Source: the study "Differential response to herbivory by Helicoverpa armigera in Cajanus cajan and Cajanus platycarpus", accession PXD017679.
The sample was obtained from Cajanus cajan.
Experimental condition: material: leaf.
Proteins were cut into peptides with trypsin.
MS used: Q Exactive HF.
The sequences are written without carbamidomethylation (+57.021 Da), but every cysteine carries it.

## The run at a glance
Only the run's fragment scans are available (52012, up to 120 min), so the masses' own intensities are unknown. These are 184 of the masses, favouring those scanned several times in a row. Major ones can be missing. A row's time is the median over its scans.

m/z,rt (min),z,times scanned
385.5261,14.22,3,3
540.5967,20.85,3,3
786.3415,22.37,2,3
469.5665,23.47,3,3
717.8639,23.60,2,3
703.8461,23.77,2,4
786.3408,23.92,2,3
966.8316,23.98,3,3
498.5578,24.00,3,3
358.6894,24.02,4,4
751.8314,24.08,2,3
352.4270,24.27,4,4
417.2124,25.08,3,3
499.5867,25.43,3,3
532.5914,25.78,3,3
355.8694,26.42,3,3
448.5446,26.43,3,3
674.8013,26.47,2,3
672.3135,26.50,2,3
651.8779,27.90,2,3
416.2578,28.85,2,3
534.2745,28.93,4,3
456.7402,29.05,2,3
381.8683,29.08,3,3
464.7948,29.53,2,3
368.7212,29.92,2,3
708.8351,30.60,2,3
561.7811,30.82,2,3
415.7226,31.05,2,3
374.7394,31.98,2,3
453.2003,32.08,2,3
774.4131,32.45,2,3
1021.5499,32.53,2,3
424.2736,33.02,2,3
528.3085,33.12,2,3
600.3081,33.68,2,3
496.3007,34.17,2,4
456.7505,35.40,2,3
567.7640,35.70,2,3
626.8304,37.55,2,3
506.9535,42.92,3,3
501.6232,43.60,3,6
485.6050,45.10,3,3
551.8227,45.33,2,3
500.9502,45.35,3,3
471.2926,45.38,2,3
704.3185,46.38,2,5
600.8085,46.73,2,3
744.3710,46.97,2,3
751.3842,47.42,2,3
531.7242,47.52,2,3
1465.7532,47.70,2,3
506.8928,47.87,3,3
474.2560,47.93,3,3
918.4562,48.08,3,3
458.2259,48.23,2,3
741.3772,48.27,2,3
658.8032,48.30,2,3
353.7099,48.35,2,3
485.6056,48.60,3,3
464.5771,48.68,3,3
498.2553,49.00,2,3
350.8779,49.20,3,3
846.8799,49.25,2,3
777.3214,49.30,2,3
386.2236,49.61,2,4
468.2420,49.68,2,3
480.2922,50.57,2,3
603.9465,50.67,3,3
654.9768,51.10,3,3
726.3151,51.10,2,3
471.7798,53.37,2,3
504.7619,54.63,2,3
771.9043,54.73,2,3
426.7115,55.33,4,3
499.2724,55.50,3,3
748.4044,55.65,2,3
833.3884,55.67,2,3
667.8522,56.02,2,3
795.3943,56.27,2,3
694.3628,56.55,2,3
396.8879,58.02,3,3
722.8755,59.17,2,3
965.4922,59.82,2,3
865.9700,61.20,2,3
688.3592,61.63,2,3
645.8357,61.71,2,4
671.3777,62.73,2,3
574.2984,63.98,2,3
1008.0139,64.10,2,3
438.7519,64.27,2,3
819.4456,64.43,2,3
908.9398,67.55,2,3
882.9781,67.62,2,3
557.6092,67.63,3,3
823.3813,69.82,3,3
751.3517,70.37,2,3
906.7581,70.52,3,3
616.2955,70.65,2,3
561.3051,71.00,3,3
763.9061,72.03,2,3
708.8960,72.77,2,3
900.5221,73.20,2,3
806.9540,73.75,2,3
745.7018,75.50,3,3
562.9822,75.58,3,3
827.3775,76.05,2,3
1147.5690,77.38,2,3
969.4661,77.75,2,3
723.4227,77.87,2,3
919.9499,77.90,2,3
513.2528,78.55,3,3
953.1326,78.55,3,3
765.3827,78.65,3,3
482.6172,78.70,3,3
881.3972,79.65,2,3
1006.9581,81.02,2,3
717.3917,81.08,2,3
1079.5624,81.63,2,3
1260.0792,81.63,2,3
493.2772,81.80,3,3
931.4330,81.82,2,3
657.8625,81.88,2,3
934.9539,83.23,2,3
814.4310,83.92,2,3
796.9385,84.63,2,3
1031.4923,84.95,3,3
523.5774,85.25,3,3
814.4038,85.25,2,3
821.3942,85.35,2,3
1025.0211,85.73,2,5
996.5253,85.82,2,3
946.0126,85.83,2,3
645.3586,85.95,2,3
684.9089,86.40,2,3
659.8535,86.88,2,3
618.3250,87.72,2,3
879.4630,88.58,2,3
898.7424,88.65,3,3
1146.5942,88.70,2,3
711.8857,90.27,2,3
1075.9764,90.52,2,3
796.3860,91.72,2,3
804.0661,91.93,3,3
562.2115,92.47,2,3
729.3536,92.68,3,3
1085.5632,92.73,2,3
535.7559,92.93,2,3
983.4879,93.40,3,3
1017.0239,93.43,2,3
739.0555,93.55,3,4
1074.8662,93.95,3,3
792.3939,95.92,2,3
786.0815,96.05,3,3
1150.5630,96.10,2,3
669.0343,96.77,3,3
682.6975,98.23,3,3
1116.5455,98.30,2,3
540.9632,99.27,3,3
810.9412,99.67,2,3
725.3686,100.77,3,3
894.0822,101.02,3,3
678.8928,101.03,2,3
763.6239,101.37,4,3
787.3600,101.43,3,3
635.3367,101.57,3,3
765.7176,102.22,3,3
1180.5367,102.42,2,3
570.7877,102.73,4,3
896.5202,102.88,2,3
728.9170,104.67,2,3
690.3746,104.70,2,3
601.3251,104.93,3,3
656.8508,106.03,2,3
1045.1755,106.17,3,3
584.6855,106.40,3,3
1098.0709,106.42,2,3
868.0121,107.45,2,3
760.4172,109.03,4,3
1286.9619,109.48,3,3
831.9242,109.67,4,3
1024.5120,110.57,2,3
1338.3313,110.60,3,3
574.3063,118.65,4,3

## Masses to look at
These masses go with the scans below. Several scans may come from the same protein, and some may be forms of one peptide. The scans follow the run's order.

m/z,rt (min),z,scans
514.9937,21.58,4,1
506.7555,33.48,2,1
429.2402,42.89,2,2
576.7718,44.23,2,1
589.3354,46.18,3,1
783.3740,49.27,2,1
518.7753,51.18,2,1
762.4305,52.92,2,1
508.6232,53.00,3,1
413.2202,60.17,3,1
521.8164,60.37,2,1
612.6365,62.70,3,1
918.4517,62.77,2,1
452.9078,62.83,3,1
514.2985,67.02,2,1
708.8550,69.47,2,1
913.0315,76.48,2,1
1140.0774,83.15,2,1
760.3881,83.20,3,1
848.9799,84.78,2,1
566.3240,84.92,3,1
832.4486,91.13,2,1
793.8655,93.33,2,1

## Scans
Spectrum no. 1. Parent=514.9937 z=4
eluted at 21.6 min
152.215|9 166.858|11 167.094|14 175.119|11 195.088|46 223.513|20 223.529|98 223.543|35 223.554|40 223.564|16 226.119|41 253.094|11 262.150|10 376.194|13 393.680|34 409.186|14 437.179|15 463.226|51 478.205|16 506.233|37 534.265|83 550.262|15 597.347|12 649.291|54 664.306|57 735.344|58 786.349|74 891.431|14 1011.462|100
Annotated peaks: {"y1 +R": 175.12, "y2 +S": 262.15, "y3 +N": 376.19, "y4 +S": 463.23, "y5 +A": 534.27, "y6 +D": 649.29, "y7 +H": 786.35, "y7++": 393.68, "y9 +PQ": 1011.46, "y9++": 506.23, "b4-H2O": 437.18, "b5-H2O": 550.26, "b6-H2O": 664.31, "b7-H2O": 735.34, "b9-H2O": 891.43, "int GH-CO": 167.09, "int GH": 195.09, "int PQ": 226.12, "int HD": 253.09, "int PQHD": 478.21}
Peptide matches:
1. ESTHLNAVGHPQHDASNSR (probable)
From: Uncharacterized protein (KK1_031809, A0A151RVK7)

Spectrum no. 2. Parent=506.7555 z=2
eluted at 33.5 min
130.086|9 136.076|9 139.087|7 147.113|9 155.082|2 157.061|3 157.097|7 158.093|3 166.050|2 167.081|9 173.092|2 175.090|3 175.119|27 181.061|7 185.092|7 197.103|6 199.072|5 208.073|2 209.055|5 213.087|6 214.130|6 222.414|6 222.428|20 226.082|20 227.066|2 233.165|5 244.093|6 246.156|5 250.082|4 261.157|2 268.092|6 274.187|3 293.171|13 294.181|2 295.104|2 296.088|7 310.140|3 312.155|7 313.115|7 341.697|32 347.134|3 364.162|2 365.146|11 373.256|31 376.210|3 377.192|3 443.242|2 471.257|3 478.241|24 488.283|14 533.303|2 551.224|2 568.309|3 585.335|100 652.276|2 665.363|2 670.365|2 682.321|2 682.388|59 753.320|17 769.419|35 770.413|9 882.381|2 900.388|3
Annotated peaks: {"y1 +R": 175.12, "y2 +V": 274.19, "y3 +V": 373.26, "y4 +D": 488.28, "y5 +P": 585.34, "y5++": 293.17, "y6 +P": 682.39, "y6++": 341.70, "y7 +S": 769.42, "b2 +EN": 244.09, "y1-NH3": 158.09, "y4-NH3": 471.26, "y5-NH3": 568.31, "y6-NH3": 665.36, "y7-H2O++": 376.21, "b2-H2O": 226.08, "b2-NH3": 227.07, "b3-H2O": 313.12, "int SP-CO": 157.10, "int SP-H2O": 167.08, "int SP": 185.09, "int PD": 213.09, "int PPD": 310.14, "int PDV": 312.16}
Peptide matches:
1. ENSPPDVVR (confident)
From: 1-aminocyclopropane-1-carboxylate oxidase isogeny 1 (KK1_037034, A0A151RG81)

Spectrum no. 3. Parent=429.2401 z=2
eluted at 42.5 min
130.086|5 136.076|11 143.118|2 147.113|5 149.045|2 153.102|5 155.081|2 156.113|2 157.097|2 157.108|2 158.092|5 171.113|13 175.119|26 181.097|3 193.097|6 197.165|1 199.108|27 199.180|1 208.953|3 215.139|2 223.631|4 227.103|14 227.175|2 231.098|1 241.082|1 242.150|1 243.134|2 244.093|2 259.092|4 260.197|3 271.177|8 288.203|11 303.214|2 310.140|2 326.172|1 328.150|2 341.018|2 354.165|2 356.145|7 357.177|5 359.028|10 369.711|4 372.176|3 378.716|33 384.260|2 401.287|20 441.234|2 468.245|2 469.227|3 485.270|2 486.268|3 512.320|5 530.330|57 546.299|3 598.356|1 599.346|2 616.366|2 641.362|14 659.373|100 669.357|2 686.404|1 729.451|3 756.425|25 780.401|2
Annotated peaks: {"y1 +R": 175.12, "y2 +L": 288.20, "y3 +I": 401.29, "y4 +E": 530.33, "y5 +E": 659.37, "y6 +P": 756.43, "y6++": 378.72, "b2 +TP": 199.11, "b3 +E": 328.15, "y1-H2O": 157.11, "y1-NH3": 158.09, "y2-NH3": 271.18, "y3-NH3": 384.26, "y4-H2O": 512.32, "y5-H2O": 641.36, "y6-H2O++": 369.71, "b2-H2O": 181.10, "b3-H2O": 310.14, "a2": 171.11, "int IL-CO": 199.18, "int EI-CO": 215.14, "int PE": 227.10, "int IL": 227.18, "int EE-CO": 231.10, "int EE-H2O": 241.08, "int EI": 243.13, "int EE": 259.09, "int EEI-H2O": 354.17, "int PEE": 356.15, "int EEI": 372.18, "int PEEI": 469.23}
Peptide matches:
1. TPEEILR (confident)
From: Desiccation-related protein PCC13-62 (KK1_017065, A0A151T668)

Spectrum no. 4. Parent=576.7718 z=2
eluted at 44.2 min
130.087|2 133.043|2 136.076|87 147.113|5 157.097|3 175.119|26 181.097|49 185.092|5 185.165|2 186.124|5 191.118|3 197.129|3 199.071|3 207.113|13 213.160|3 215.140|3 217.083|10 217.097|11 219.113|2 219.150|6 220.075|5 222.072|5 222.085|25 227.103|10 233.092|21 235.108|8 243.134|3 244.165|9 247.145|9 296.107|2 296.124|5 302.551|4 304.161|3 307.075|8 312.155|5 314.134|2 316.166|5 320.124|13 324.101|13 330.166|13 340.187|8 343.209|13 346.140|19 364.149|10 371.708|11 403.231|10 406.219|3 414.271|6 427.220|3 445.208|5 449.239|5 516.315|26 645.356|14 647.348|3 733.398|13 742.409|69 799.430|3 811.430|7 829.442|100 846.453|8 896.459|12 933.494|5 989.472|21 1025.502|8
Annotated peaks: {"y1 +R": 175.12, "y2 +E": 304.16, "y3 +V": 403.23, "y4 +L": 516.32, "y5 +E": 645.36, "y6 +P": 742.41, "y6++": 371.71, "y7 +S": 829.44, "y8 +C": 989.47, "b2 +YC": 324.10, "y7-H2O": 811.43, "y7-H2O++": 406.22, "a2": 296.11, "int SP-CO": 157.10, "int SP": 185.09, "int LV-CO": 185.17, "int LV": 213.16, "int EL-CO": 215.14, "int PE": 227.10, "int EL": 243.13, "int SPE-H2O": 296.12, "int SPE": 314.13, "int PEL": 340.19, "int SPEL": 427.22, "imm(C(cam))": 133.04, "imm(Y)": 136.08}
Peptide matches:
1. YCSPELVER (confident)
From: Tim44-like domain-containing protein (KK1_015267, A0A151SYE9)

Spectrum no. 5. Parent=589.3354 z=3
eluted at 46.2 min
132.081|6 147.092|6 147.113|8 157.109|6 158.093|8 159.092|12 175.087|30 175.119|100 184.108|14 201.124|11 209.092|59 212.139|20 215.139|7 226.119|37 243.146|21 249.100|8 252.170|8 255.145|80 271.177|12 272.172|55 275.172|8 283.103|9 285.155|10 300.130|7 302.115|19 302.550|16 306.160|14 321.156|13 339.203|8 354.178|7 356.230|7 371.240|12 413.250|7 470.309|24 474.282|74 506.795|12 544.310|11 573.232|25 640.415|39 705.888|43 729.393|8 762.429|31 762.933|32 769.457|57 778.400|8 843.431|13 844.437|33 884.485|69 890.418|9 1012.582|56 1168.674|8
Annotated peaks: {"y1 +R": 175.12, "y2 +P": 272.17, "y3 +V": 371.24, "y4 +V": 470.31, "y6 +GL": 640.42, "y7 +E": 769.46, "y8 +D": 884.49, "y9 +K": 1012.58, "y9++": 506.80, "y11 +GV": 1168.67, "y14++ +GNA": 705.89, "y15++ +L": 762.43, "b2 +NK": 243.15, "b3 +L": 356.23, "b4 +G": 413.25, "y1-H2O": 157.11, "y1-NH3": 158.09, "y2-NH3": 255.15, "b2-NH3": 226.12, "b3-NH3": 339.20, "int LGN": 285.16, "int GNAG": 300.13, "y15++ isotope": 762.93}
Peptide matches:
1. NKLGNAGVKDEGLVVPR (confident)
From: Desiccation-related protein PCC13-62 (KK1_017065, A0A151T668)

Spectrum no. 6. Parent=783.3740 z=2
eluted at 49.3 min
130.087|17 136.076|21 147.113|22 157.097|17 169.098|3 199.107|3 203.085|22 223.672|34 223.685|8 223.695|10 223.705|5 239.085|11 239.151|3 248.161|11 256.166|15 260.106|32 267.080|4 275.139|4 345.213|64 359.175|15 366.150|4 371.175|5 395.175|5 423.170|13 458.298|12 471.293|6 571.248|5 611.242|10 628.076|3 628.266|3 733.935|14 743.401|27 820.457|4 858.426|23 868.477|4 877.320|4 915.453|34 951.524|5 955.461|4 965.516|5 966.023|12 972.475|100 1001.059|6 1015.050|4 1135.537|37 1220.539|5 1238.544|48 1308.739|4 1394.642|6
Annotated peaks: no assignments
Peptide matches: no confident match

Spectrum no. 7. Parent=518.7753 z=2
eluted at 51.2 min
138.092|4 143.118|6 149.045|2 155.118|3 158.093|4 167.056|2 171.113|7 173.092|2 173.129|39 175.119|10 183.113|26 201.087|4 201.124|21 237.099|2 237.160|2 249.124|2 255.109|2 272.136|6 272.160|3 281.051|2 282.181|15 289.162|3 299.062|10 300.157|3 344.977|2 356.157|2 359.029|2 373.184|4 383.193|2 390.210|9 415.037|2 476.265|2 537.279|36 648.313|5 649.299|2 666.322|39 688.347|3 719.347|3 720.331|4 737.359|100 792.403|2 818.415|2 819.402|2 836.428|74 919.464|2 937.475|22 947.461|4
Annotated peaks: {"y1 +R": 175.12, "y2 +N": 289.16, "y3 +T": 390.21, "y4 +F": 537.28, "y5 +E": 666.32, "y6 +A": 737.36, "y7 +V": 836.43, "y8 +T": 937.48, "b2 +VT": 201.12, "y1-NH3": 158.09, "y2-NH3": 272.14, "y3-NH3": 373.18, "y5-H2O": 648.31, "y5-NH3": 649.30, "y6-H2O": 719.35, "y6-NH3": 720.33, "y7-H2O": 818.42, "y7-NH3": 819.40, "y8-H2O": 919.46, "b2-H2O": 183.11, "b3-H2O": 282.18, "a2": 173.13, "int VA-CO": 143.12, "int VA": 171.11, "int AE-CO": 173.09, "int AE": 201.09, "int FT": 249.12, "int TVA": 272.16, "int VAE": 300.16}
Peptide matches:
1. VTVAEFTNR (confident)
From: Desiccation-related protein PCC13-62 (KK1_017065, A0A151T668)

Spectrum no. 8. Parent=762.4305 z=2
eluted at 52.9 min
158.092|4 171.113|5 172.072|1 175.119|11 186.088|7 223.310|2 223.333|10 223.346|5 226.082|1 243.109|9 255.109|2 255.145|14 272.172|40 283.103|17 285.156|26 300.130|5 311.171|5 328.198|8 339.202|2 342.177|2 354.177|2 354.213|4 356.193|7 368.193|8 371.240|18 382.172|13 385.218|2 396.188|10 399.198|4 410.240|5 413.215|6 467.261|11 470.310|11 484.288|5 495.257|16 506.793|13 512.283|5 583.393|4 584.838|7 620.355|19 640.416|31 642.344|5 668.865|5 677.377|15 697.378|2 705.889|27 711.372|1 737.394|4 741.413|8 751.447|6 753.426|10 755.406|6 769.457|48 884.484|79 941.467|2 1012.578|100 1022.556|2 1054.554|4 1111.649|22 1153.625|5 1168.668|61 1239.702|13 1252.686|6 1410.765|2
Compared with scan 5, the neutral mass is about 242.14 Da lighter. The peaks in common include that scan's y4, y6, y7, y8, y9, y9++, y11 and y14++. Moved by the same mass: scan 5's b4 to 171.11 (b2 here).
Annotated peaks: {"y1 +R": 175.12, "y2 +P": 272.17, "y3 +V": 371.24, "y4 +V": 470.31, "y5 +L": 583.39, "y6 +G": 640.42, "y7 +E": 769.46, "y8 +D": 884.48, "y9 +K": 1012.58, "y9++": 506.79, "y10 +V": 1111.65, "y11 +G": 1168.67, "y11++": 584.84, "y12 +A": 1239.70, "y12++": 620.36, "y13++ +N": 677.38, "y14 +G": 1410.77, "y14++": 705.89, "b2 +LG": 171.11, "b3 +N": 285.16, "b4 +A": 356.19, "b5 +G": 413.22, "b6 +V": 512.28, "b8 +KD": 755.41, "b10 +EG": 941.47, "b11 +L": 1054.55, "b12 +V": 1153.63, "b13 +V": 1252.69, "y1-NH3": 158.09, "y2-NH3": 255.15, "y3-NH3": 354.21, "y7-H2O": 751.45, "y13-NH3++": 668.87, "y14-NH3++": 697.38, "b5-NH3": 396.19, "b6-NH3": 495.26, "b8-H2O": 737.39, "a4": 328.20, "a5": 385.22, "a6": 484.29, "parent-H2O++": 753.43, "int GN": 172.07, "int NA": 186.09, "int GNA": 243.11, "int GNAG": 300.13, "int NAGV": 342.18}
Peptide matches:
1. LGNAGVKDEGLVVPR (confident)
From: Desiccation-related protein PCC13-62 (KK1_017065, A0A151T668)

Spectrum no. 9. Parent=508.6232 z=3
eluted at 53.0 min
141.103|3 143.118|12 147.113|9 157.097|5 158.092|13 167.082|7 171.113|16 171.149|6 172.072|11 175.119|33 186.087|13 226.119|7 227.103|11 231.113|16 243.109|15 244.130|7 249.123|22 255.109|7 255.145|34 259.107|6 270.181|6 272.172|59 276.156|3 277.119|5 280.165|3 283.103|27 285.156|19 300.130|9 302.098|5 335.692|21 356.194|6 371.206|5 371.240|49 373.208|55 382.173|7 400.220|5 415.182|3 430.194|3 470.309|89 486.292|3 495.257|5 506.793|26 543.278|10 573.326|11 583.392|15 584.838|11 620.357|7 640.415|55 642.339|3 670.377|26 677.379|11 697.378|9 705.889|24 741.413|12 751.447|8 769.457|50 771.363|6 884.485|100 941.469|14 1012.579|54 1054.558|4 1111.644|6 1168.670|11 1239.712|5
The same neutral mass as scan 8, in a different charge state and at about the same time. Recurring here: that scan's y9++, y10, y11, y11++, y12, y12++, y13++ and y14++.
Annotated peaks: {"y1 +R": 175.12, "y2 +P": 272.17, "y3 +V": 371.24, "y4 +V": 470.31, "y5 +L": 583.39, "y6 +G": 640.42, "y7 +E": 769.46, "y8 +D": 884.49, "y9 +K": 1012.58, "y9++": 506.79, "y10 +V": 1111.64, "y11 +G": 1168.67, "y11++": 584.84, "y12 +A": 1239.71, "y12++": 620.36, "y13++ +N": 677.38, "y14++ +G": 705.89, "b2 +LG": 171.11, "b3 +N": 285.16, "b4 +A": 356.19, "b10": 941.47, "b11 +L": 1054.56, "y1-NH3": 158.09, "y2-NH3": 255.15, "y7-H2O": 751.45, "y14-NH3++": 697.38, "b6-NH3": 495.26, "a2": 143.12, "int GV": 157.10, "int GN": 172.07, "int NA": 186.09, "int GNA": 243.11, "int KD": 244.13, "int GLV": 270.18, "int GNAG": 300.13, "int DEG": 302.10, "int GVKD": 400.22, "int DEGL": 415.18, "int KDEG": 430.19}
Peptide matches:
1. LGNAGVKDEGLVVPR (confident)
From: Desiccation-related protein PCC13-62 (KK1_017065, A0A151T668)
Another precursor seems to contribute: EFAPSIPEK/2 at m/z 509.27, with y1 147.11, y2 276.16, b2 277.12, y3 373.21, y4 486.29, y5 573.33, y6 670.38, y7 741.41

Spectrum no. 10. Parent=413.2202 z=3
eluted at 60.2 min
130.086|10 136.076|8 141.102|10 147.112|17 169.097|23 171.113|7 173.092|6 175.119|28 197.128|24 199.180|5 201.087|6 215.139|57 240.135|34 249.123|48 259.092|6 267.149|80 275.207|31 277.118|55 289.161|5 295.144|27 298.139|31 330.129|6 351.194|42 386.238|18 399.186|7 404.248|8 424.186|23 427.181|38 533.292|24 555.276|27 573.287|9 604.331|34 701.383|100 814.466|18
Annotated peaks: {"y1 +K": 147.11, "y2 +K": 275.21, "y3 +E": 404.25, "y4 +E": 533.29, "y4++": 267.15, "y5 +A": 604.33, "y6 +P": 701.38, "y6++": 351.19, "y7 +L": 814.47, "b2 +FF": 295.14, "b3 +E": 424.19, "y1-NH3": 130.09, "y3-H2O": 386.24, "int PA-CO": 141.10, "int PA": 169.10, "int AE-CO": 173.09, "int AE": 201.09, "int FE-CO": 249.12, "int EE": 259.09, "int FE": 277.12, "int PAE": 298.14, "int AEE": 330.13, "int PAEE": 427.18, "int PAEEK": 555.28}
Peptide matches:
1. FFELPAEEKK (confident)
From: 1-aminocyclopropane-1-carboxylate oxidase isogeny 1 (KK1_037034, A0A151RG81)

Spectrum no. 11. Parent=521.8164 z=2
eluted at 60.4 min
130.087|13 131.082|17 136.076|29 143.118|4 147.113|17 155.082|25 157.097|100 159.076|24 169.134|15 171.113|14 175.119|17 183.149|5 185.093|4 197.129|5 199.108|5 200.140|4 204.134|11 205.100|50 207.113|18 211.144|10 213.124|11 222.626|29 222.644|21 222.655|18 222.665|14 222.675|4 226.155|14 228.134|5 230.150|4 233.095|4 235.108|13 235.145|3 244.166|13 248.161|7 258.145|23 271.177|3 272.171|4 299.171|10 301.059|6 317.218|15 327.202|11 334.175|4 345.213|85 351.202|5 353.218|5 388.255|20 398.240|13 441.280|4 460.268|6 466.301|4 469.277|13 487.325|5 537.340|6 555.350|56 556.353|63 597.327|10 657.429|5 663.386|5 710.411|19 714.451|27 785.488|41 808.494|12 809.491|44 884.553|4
Annotated peaks: {"y1 +K": 147.11, "y2 +G": 204.13, "y3 +L": 317.22, "y4 +A": 388.26, "y5 +V": 487.33, "y7 +GI": 657.43, "y8 +G": 714.45, "y9 +A": 785.49, "y10 +V": 884.55, "b2 +SA": 159.08, "b3 +V": 258.15, "y1-NH3": 130.09, "a2": 131.08, "a3": 230.15, "int VAG": 228.13, "int AVAG": 299.17, "int GGIV": 327.20}
Peptide matches:
1. SAVAGGIVALGK (confident)
From: FAD synthase (KK1_008422, A0A151TQ72)

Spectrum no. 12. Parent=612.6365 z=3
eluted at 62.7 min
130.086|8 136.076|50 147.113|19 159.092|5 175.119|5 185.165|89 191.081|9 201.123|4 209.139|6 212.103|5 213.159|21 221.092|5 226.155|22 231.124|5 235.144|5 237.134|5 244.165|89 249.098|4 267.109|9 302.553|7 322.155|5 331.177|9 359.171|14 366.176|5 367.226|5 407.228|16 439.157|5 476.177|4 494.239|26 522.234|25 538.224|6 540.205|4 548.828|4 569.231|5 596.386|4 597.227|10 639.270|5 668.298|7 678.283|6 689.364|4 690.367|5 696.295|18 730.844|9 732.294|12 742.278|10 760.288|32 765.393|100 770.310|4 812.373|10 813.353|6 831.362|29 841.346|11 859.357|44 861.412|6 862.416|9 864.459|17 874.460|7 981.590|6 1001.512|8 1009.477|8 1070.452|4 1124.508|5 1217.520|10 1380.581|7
Annotated peaks: {"y1 +K": 147.11, "y2 +P": 244.17, "y3 +Y": 407.23, "y7": 765.39, "y8 +V": 864.46, "y9 +H": 1001.51, "y14++": 730.84, "y15++ +Y": 812.37, "b2 +IV": 213.16, "y1-NH3": 130.09, "y2-H2O": 226.16, "a2": 185.17, "int HV-CO": 209.14, "int PGG": 212.10, "int YG": 221.09, "int HV": 237.13, "int EH-H2O": 249.10, "int EH": 267.11, "int PGGF": 359.17, "int EHV": 366.18, "int GDEH": 439.16, "int PGGFY": 522.23, "imm(Y)": 136.08}
Peptide matches:
1. IVYGTGDEHVPGGFYPK (confident)
From: Desiccation-related protein PCC13-62 (KK1_017065, A0A151T668)

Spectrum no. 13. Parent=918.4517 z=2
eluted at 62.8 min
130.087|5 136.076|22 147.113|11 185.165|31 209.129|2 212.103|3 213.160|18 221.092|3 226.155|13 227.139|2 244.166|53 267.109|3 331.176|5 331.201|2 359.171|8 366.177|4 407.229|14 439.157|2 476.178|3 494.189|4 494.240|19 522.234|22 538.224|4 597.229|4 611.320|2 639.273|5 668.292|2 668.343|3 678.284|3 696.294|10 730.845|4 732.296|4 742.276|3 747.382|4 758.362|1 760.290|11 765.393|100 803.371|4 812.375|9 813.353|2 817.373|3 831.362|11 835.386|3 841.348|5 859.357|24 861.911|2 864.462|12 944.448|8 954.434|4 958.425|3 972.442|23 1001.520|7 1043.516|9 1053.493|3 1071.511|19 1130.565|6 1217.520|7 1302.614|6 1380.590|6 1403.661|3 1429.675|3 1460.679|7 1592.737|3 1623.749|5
Same neutral mass as scan 12, at another charge and at about the same time. Shared peaks include that scan's y1, y2, y3, y7, y8, y9, y14++ and y15++.
Annotated peaks: {"y1 +K": 147.11, "y2 +P": 244.17, "y3 +Y": 407.23, "y5 +GF": 611.32, "y6 +G": 668.34, "y7 +P": 765.39, "y8 +V": 864.46, "y9 +H": 1001.52, "y10 +E": 1130.57, "y12 +GD": 1302.61, "y13 +T": 1403.66, "y14 +G": 1460.68, "y14++": 730.85, "y15 +Y": 1623.75, "y15++": 812.38, "y16++ +V": 861.91, "b2 +IV": 213.16, "b8": 835.39, "b9 +H": 972.44, "b10 +V": 1071.51, "b14": 1429.68, "b15 +Y": 1592.74, "y1-NH3": 130.09, "y2-H2O": 226.16, "y2-NH3": 227.14, "y15-H2O++": 803.37, "b8-H2O": 817.37, "b9-H2O": 954.43, "b10-H2O": 1053.49, "a2": 185.17, "a9": 944.45, "a10": 1043.52, "int PGG": 212.10, "int YG": 221.09, "int EH": 267.11, "int PGGF": 359.17, "int EHV": 366.18, "int GDEH": 439.16, "int PGGFY": 522.23, "imm(Y)": 136.08}
Peptide matches:
1. IVYGTGDEHVPGGFYPK (confident)
From: Desiccation-related protein PCC13-62 (KK1_017065, A0A151T668)

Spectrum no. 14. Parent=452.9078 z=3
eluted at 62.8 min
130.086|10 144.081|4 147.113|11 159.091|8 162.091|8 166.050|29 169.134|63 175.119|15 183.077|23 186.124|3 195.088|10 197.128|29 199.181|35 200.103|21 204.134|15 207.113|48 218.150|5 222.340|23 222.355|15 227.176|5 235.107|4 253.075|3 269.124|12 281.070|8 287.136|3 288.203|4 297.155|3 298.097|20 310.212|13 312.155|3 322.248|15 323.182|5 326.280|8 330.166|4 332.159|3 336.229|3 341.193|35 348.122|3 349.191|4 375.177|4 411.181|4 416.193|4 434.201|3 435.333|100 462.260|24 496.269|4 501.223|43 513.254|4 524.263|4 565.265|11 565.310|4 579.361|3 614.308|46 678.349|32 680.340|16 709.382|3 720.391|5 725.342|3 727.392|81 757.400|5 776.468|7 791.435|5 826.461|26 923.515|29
Annotated peaks: {"y1 +K": 147.11, "y2 +G": 204.13, "y3 +H": 341.19, "y4 +C": 501.22, "y5 +L": 614.31, "y6 +L": 727.39, "y7 +V": 826.46, "y8 +P": 923.52, "y8++": 462.26, "b2 +AQ": 200.10, "b3 +S": 287.14, "b4 +F": 434.20, "y1-NH3": 130.09, "y2-H2O": 186.12, "y3-H2O": 323.18, "b2-NH3": 183.08, "b3-H2O": 269.12, "b4-H2O": 416.19, "int PVL": 310.21, "int SFP": 332.16, "int LCH": 411.18, "int LLCH": 524.26, "int PVLLCH": 720.39}
Peptide matches:
1. AQSFPVLLCHGK (confident)
From: Acyl-protein thioesterase 2 (KK1_044860, A0A151QVI6)

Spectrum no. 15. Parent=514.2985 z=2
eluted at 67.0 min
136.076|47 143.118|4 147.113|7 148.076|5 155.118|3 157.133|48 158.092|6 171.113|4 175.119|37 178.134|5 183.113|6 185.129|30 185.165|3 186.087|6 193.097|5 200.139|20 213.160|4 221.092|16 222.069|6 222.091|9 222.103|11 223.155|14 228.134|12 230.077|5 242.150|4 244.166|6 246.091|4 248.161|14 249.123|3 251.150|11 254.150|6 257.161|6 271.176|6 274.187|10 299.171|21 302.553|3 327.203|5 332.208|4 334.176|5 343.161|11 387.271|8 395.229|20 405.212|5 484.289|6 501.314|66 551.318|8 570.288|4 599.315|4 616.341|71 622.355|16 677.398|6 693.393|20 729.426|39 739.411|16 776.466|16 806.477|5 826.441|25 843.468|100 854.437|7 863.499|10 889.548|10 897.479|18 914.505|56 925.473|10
Annotated peaks: {"y1 +R": 175.12, "y2 +V": 274.19, "y3 +L": 387.27, "y4 +N": 501.31, "y5 +D": 616.34, "y6 +L": 729.43, "y7 +N": 843.47, "y8 +A": 914.51, "b2 +LA": 185.13, "b3 +N": 299.17, "y1-NH3": 158.09, "y2-NH3": 257.16, "y4-NH3": 484.29, "y5-NH3": 599.32, "y7-NH3": 826.44, "y8-NH3": 897.48, "b4-NH3": 395.23, "a2": 157.13, "a3": 271.18, "int LV-CO": 185.17, "int AN": 186.09, "int NL-CO": 200.14, "int LV": 213.16, "int NL": 228.13, "int DN": 230.08, "int NLV": 327.20, "int NLD": 343.16}
Peptide matches:
1. LANLDNLVR (confident)
From: Desiccation-related protein PCC13-62 (KK1_017065, A0A151T668)
Another precursor seems to contribute: YGLAAGVFTK/2 at m/z 513.78, with y1 147.11, b2 221.09, y2 248.16, b3 334.18, b4 405.21, y5 551.32, y6 622.36, y7 693.39, y8 806.48, y9 863.50

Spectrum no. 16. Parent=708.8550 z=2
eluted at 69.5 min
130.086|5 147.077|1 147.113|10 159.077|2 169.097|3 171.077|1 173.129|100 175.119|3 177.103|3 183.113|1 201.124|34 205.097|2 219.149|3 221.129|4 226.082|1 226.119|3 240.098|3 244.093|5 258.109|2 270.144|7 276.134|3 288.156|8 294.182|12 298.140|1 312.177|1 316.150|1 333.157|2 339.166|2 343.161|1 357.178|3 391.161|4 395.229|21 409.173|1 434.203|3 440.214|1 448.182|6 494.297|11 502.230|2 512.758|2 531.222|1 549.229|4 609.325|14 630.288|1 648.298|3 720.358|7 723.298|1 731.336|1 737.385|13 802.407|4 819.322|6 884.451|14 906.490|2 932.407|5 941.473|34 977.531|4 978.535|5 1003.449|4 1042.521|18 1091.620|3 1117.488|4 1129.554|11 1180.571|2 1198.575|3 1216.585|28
Annotated peaks: {"y1 +K": 147.11, "y2 +F": 294.18, "y3 +T": 395.23, "y4 +V": 494.30, "y5 +D": 609.33, "y6 +Q": 737.39, "y7 +F": 884.45, "y8 +G": 941.47, "y9 +T": 1042.52, "y10 +S": 1129.55, "y11 +S": 1216.59, "b2 +SL": 201.12, "b3 +S": 288.16, "y1-NH3": 130.09, "y6-NH3": 720.36, "y9-H2O++": 512.76, "y11-H2O": 1198.58, "b2-H2O": 183.11, "b3-H2O": 270.14, "b4-H2O": 357.18, "a2": 173.13, "int TG": 159.08, "int GF-CO": 177.10, "int GF": 205.10, "int QD": 244.09, "int FQ": 276.13, "int DVT-H2O": 298.14, "int DVT": 316.15, "int GFQ": 333.16, "int QDV": 343.16, "int FQD": 391.16, "int TGFQ": 434.20, "int GFQD": 448.18}
Peptide matches:
1. SLSSTGFQDVTFK (confident)
From: Acyl-protein thioesterase 2 (KK1_044860, A0A151QVI6)

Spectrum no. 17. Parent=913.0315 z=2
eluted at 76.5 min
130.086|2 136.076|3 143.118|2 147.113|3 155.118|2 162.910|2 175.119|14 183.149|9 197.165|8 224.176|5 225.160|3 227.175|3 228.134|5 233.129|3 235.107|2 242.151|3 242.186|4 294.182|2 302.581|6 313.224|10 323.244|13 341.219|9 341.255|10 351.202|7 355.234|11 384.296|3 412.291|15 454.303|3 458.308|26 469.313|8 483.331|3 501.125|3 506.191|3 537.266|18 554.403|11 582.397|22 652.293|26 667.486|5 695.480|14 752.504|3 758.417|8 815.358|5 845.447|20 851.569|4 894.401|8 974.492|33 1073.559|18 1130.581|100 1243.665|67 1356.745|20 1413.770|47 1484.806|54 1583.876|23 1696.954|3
Annotated peaks: {"y1 +R": 175.12, "y4 +AVL": 458.31, "y7 +GQD": 758.42, "y8 +S": 845.45, "y9 +E": 974.49, "y10 +V": 1073.56, "y11 +G": 1130.58, "y12 +L": 1243.67, "y13 +L": 1356.75, "y14 +G": 1413.77, "y15 +A": 1484.81, "y16 +V": 1583.88, "y17 +L": 1696.95, "b2 +KL": 242.19, "b3 +V": 341.26, "b4 +A": 412.29, "b5 +G": 469.31, "b6 +L": 582.40, "b7 +L": 695.48, "b8 +G": 752.50, "b9 +V": 851.57, "b2-H2O": 224.18, "b2-NH3": 225.16, "b3-H2O": 323.24, "a4": 384.30, "a6": 554.40, "a7": 667.49, "int LL": 227.18, "int VAG": 228.13, "int AGL": 242.15, "int LVAG": 341.22, "int AGLL": 355.23}
Peptide matches:
1. KLVAGLLGVESGQDAVLR (likely)
2. KLVAGLLGVESGQDAVIR (unlikely)
I/L variants: identical fragment masses.
From: Desiccation-related protein PCC13-62 (KK1_017065, A0A151T668)

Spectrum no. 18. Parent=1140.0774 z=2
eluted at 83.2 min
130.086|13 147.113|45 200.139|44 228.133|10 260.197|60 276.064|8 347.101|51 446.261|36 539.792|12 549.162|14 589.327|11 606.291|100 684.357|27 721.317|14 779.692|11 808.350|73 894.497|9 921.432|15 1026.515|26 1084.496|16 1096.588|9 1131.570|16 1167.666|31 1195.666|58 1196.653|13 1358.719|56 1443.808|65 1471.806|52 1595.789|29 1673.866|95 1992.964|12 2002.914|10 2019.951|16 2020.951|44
Annotated peaks: {"y1 +K": 147.11, "y2 +L": 260.20, "y4 +GE": 446.26, "y5 +C": 606.29, "y6 +D": 721.32, "y7 +S": 808.35, "y8 +I": 921.43, "y9 +Y": 1084.50, "y14": 1595.79, "y17++ +WNR": 1026.52, "b2 +NI": 228.13, "b5 +WNR": 684.36, "b7 +PL": 894.50, "b9 +TT": 1096.59, "b10 +V": 1195.67, "b11 +Y": 1358.72, "b12 +I": 1471.81, "b14 +SD": 1673.87, "b17 +CGE": 2019.95, "y1-NH3": 130.09, "b9-H2O++": 539.79, "b10-H2O++": 589.33, "b17-NH3": 2002.91, "a2": 200.14, "a10": 1167.67, "a12": 1443.81, "parent-NH3++": 1131.57, "int DC": 276.06, "int CGE": 347.10}
Peptide matches:
1. NIWNRPLTTVYISDCGELK (confident)
From: Uncharacterized protein (KK1_048449, A0A151QM25)

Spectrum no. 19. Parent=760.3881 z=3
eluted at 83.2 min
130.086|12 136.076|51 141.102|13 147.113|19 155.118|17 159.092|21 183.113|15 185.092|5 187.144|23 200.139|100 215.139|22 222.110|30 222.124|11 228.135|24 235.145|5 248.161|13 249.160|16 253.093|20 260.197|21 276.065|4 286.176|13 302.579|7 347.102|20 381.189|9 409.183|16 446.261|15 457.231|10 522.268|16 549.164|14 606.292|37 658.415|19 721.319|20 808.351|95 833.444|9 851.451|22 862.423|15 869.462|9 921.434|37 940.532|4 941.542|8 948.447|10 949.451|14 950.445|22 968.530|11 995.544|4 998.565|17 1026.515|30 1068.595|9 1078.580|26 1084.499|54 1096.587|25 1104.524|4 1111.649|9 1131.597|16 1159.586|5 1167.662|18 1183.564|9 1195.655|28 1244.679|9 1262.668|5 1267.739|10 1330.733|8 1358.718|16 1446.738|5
Same neutral mass as scan 18, in a different charge state and at about the same time. Recurring here: that scan's y2, y4, y5, y6, y7, y8, y9 and y17++.
Annotated peaks: {"y1 +K": 147.11, "y2 +L": 260.20, "y4 +GE": 446.26, "y5 +C": 606.29, "y6 +D": 721.32, "y7 +S": 808.35, "y8 +I": 921.43, "y9 +Y": 1084.50, "y10 +V": 1183.56, "y17++": 1026.52, "b2 +NI": 228.14, "b8": 995.54, "b9 +T": 1096.59, "b10 +V": 1195.66, "b11 +Y": 1358.72, "y1-NH3": 130.09, "b9-H2O": 1078.58, "a2": 200.14, "a9": 1068.60, "a10": 1167.66, "a11": 1330.73, "int LT-CO": 187.14, "int LT": 215.14, "int DC": 276.07, "int CGE": 347.10, "int WNR": 457.23, "imm(Y)": 136.08, "imm(W)": 159.09}
Peptide matches:
1. NIWNRPLTTVYISDCGELK (confident)
From: Uncharacterized protein (KK1_048449, A0A151QM25)

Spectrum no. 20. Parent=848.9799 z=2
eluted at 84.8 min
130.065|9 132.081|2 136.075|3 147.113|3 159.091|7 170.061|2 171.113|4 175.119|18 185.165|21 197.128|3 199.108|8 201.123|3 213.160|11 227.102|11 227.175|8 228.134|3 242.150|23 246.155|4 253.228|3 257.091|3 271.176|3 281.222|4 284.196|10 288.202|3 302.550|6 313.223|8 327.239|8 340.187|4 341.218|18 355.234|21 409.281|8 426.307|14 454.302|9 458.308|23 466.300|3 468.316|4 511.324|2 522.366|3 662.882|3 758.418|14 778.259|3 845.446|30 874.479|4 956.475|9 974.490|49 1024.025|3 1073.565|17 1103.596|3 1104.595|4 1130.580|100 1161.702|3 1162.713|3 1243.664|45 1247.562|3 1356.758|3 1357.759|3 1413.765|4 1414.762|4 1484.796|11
Annotated peaks: {"y1 +R": 175.12, "y2 +L": 288.20, "y4 +AV": 458.31, "y7 +GQD": 758.42, "y8 +S": 845.45, "y9 +E": 974.49, "y10 +V": 1073.57, "y11 +G": 1130.58, "y12 +L": 1243.66, "y13 +L": 1356.76, "y14 +G": 1413.77, "y15 +A": 1484.80, "b2 +LV": 213.16, "b3 +A": 284.20, "b4 +G": 341.22, "b5 +L": 454.30, "y2-NH3": 271.18, "y9-H2O": 956.48, "a2": 185.17, "a4": 313.22, "a5": 426.31, "int VA": 171.11, "int LL": 227.18, "int VAG": 228.13, "int AGL": 242.15, "int AGLL": 355.23, "y13 isotope": 1357.76, "y14 isotope": 1414.76}
Peptide matches:
1. LVAGLLGVESGQDAVLR (likely)
2. LVAGLLGVESGQDAVIR (unlikely)
I/L variants: identical fragment masses.
From: Desiccation-related protein PCC13-62 (KK1_017065, A0A151T668)

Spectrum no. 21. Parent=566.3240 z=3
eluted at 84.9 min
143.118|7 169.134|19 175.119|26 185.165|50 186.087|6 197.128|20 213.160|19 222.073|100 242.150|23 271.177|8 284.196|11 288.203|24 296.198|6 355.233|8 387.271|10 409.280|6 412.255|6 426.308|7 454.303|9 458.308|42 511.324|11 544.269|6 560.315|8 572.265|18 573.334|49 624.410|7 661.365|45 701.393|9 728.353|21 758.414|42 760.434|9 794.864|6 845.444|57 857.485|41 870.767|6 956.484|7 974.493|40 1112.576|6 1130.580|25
Annotated peaks: {"y1 +R": 175.12, "y2 +L": 288.20, "y3 +V": 387.27, "y4 +A": 458.31, "y5 +D": 573.33, "y6 +Q": 701.39, "y7 +G": 758.41, "y8 +S": 845.44, "y9 +E": 974.49, "y11 +GV": 1130.58, "b2 +LV": 213.16, "b3 +A": 284.20, "b5 +GL": 454.30, "b7 +LG": 624.41, "y2-NH3": 271.18, "y9-H2O": 956.48, "y11-H2O": 1112.58, "a2": 185.17, "a5": 426.31, "parent-H2O+++": 560.32, "int GQ": 186.09, "int AGL": 242.15, "int AGLL": 355.23}
Peptide matches:
1. LVAGLLGVESGQDAVLR (likely)
2. LVAGLLGVESGQDAVIR (unlikely)
I/L variants: identical fragment masses.
From: Desiccation-related protein PCC13-62 (KK1_017065, A0A151T668)
Another precursor seems to contribute: HMFGVVGIPVTSLANR/3 at m/z 566.64, with b5 572.27, y6 661.37, b7 728.35, y7 760.43, y8 857.49

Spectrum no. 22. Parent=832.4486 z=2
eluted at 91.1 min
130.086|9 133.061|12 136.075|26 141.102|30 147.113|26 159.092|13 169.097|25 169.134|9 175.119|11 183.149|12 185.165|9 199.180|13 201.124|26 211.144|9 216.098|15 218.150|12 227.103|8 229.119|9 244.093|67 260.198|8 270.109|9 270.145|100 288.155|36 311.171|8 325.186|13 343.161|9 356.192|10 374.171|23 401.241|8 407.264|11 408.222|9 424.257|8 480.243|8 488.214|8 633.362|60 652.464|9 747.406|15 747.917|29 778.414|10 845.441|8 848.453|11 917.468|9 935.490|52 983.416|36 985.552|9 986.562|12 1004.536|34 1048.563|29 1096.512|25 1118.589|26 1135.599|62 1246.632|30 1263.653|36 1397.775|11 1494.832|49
Annotated peaks: {"y1 +K": 147.11, "y2 +L": 260.20, "y3 +F": 407.26, "y5 +PE": 633.36, "y6 +N": 747.41, "y7 +T": 848.45, "y8 +S": 935.49, "y9 +L": 1048.56, "y10 +S": 1135.60, "y11 +Q": 1263.65, "b3 +SSL": 288.16, "b4 +I": 401.24, "y1-NH3": 130.09, "y8-H2O": 917.47, "y10-NH3": 1118.59, "y11-NH3": 1246.63, "b3-H2O": 270.15, "int SL": 201.12, "int QS": 216.10, "int PE": 227.10, "int PEF": 374.17, "int NPEF": 488.21}
Peptide matches:
1. SSLIQSLSTNPEFLK (confident)
From: Tyrosine decarboxylase 1 (KK1_016935, A0A151T5T0)

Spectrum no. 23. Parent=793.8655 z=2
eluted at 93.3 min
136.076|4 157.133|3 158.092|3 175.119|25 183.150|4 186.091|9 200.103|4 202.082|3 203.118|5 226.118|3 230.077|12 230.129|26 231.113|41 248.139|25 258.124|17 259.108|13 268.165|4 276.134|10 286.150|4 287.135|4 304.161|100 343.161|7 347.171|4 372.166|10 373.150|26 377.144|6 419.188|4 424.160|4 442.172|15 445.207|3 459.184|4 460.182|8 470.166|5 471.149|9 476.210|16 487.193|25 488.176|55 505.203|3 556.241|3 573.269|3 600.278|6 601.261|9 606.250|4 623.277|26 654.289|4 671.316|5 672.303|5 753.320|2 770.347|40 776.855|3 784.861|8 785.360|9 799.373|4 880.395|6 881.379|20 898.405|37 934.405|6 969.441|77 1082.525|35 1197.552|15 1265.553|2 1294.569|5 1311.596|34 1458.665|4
Annotated peaks: {"y1 +R": 175.12, "y2 +E": 304.16, "y3 +D": 419.19, "y4 +G": 476.21, "y5 +F": 623.28, "y6 +F": 770.35, "y7 +Q": 898.41, "y8 +A": 969.44, "y9 +L": 1082.53, "y10 +D": 1197.55, "y11 +N": 1311.60, "y12 +F": 1458.67, "b2 +QF": 276.13, "b4 +ND": 505.20, "y1-NH3": 158.09, "y2-H2O": 286.15, "y2-NH3": 287.14, "y4-NH3": 459.18, "y5-NH3": 606.25, "y6-NH3": 753.32, "y7-H2O": 880.40, "y7-NH3": 881.38, "y11-NH3": 1294.57, "b2-H2O": 258.12, "b2-NH3": 259.11, "b3-H2O": 372.17, "b3-NH3": 373.15, "b4-H2O": 487.19, "b4-NH3": 488.18, "b5-H2O": 600.28, "b5-NH3": 601.26, "b6-H2O": 671.32, "b6-NH3": 672.30, "b7-H2O": 799.37, "b11-H2O": 1265.55, "a2": 248.14, "parent-H2O++": 784.86, "int AQ": 200.10, "int ND-CO": 202.08, "int ND": 230.08, "int NDL": 343.16, "int AQF": 347.17, "int FND": 377.14, "parent-H2O++ isotope": 785.36}
Peptide matches:
1. QFNDLAQFFGDER (confident)
From: Uncharacterized protein (KK1_048449, A0A151QM25)

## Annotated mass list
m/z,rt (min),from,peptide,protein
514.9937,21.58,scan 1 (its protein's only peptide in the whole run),ESTHLNAVGHPQHDASNSR,Uncharacterized protein (A0A151RVK7) (rests on one peptide)
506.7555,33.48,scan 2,ENSPPDVVR,1-aminocyclopropane-1-carboxylate oxidase isogeny 1 (A0A151RG81)
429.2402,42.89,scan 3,TPEEILR,Desiccation-related protein PCC13-62 (A0A151T668)
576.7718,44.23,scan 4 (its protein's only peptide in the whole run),YCSPELVER,Tim44-like domain-containing protein (A0A151SYE9) (rests on one peptide)
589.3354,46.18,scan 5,NKLGNAGVKDEGLVVPR,Desiccation-related protein PCC13-62 (A0A151T668)
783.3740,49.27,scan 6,not assigned,-
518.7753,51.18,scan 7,VTVAEFTNR,Desiccation-related protein PCC13-62 (A0A151T668)
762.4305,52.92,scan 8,LGNAGVKDEGLVVPR,Desiccation-related protein PCC13-62 (A0A151T668)
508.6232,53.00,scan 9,LGNAGVKDEGLVVPR,Desiccation-related protein PCC13-62 (A0A151T668)
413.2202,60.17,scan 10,FFELPAEEKK,1-aminocyclopropane-1-carboxylate oxidase isogeny 1 (A0A151RG81)
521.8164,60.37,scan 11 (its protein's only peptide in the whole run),SAVAGGIVALGK,FAD synthase (A0A151TQ72) (rests on one peptide)
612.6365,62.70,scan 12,IVYGTGDEHVPGGFYPK,Desiccation-related protein PCC13-62 (A0A151T668)
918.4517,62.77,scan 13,IVYGTGDEHVPGGFYPK,Desiccation-related protein PCC13-62 (A0A151T668)
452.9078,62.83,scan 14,AQSFPVLLCHGK,Acyl-protein thioesterase 2 (A0A151QVI6)
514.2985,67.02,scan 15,LANLDNLVR,Desiccation-related protein PCC13-62 (A0A151T668)
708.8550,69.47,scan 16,SLSSTGFQDVTFK,Acyl-protein thioesterase 2 (A0A151QVI6)
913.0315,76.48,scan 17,KLVAGLLGVESGQDAVLR (I or L uncertain),Desiccation-related protein PCC13-62 (A0A151T668)
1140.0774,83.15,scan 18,NIWNRPLTTVYISDCGELK,Uncharacterized protein (A0A151QM25)
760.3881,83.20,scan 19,NIWNRPLTTVYISDCGELK,Uncharacterized protein (A0A151QM25)
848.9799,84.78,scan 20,LVAGLLGVESGQDAVLR (I or L uncertain),Desiccation-related protein PCC13-62 (A0A151T668)
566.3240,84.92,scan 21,LVAGLLGVESGQDAVLR (I or L uncertain),Desiccation-related protein PCC13-62 (A0A151T668)
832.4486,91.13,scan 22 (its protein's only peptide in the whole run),SSLIQSLSTNPEFLK,Tyrosine decarboxylase 1 (A0A151T5T0) (rests on one peptide)
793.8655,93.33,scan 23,QFNDLAQFFGDER,Uncharacterized protein (A0A151QM25)

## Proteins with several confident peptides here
- Scans 2 and 10: 2 peptides of 1-aminocyclopropane-1-carboxylate oxidase isogeny 1 (KK1_037034, A0A151RG81). These scans cover residues 105-114 and 118-126 of its 166 residues.
- Scans 3, 5, 7, 8, 9, 12, 13, 15, 17, 20 and 21: 8 peptides of Desiccation-related protein PCC13-62 (KK1_017065, A0A151T668). These scans cover residues 77-85, 175-192, 208-216, 222-238 and 263-286 of its 298 residues.
- Scans 14 and 16: 2 peptides of Acyl-protein thioesterase 2 (KK1_044860, A0A151QVI6). These scans cover residues 127-138 and 154-166 of its 198 residues.
- Scans 18, 19 and 23: 2 peptides of Uncharacterized protein (KK1_048449, A0A151QM25). These scans cover residues 22-34 and 40-58 of its 69 residues.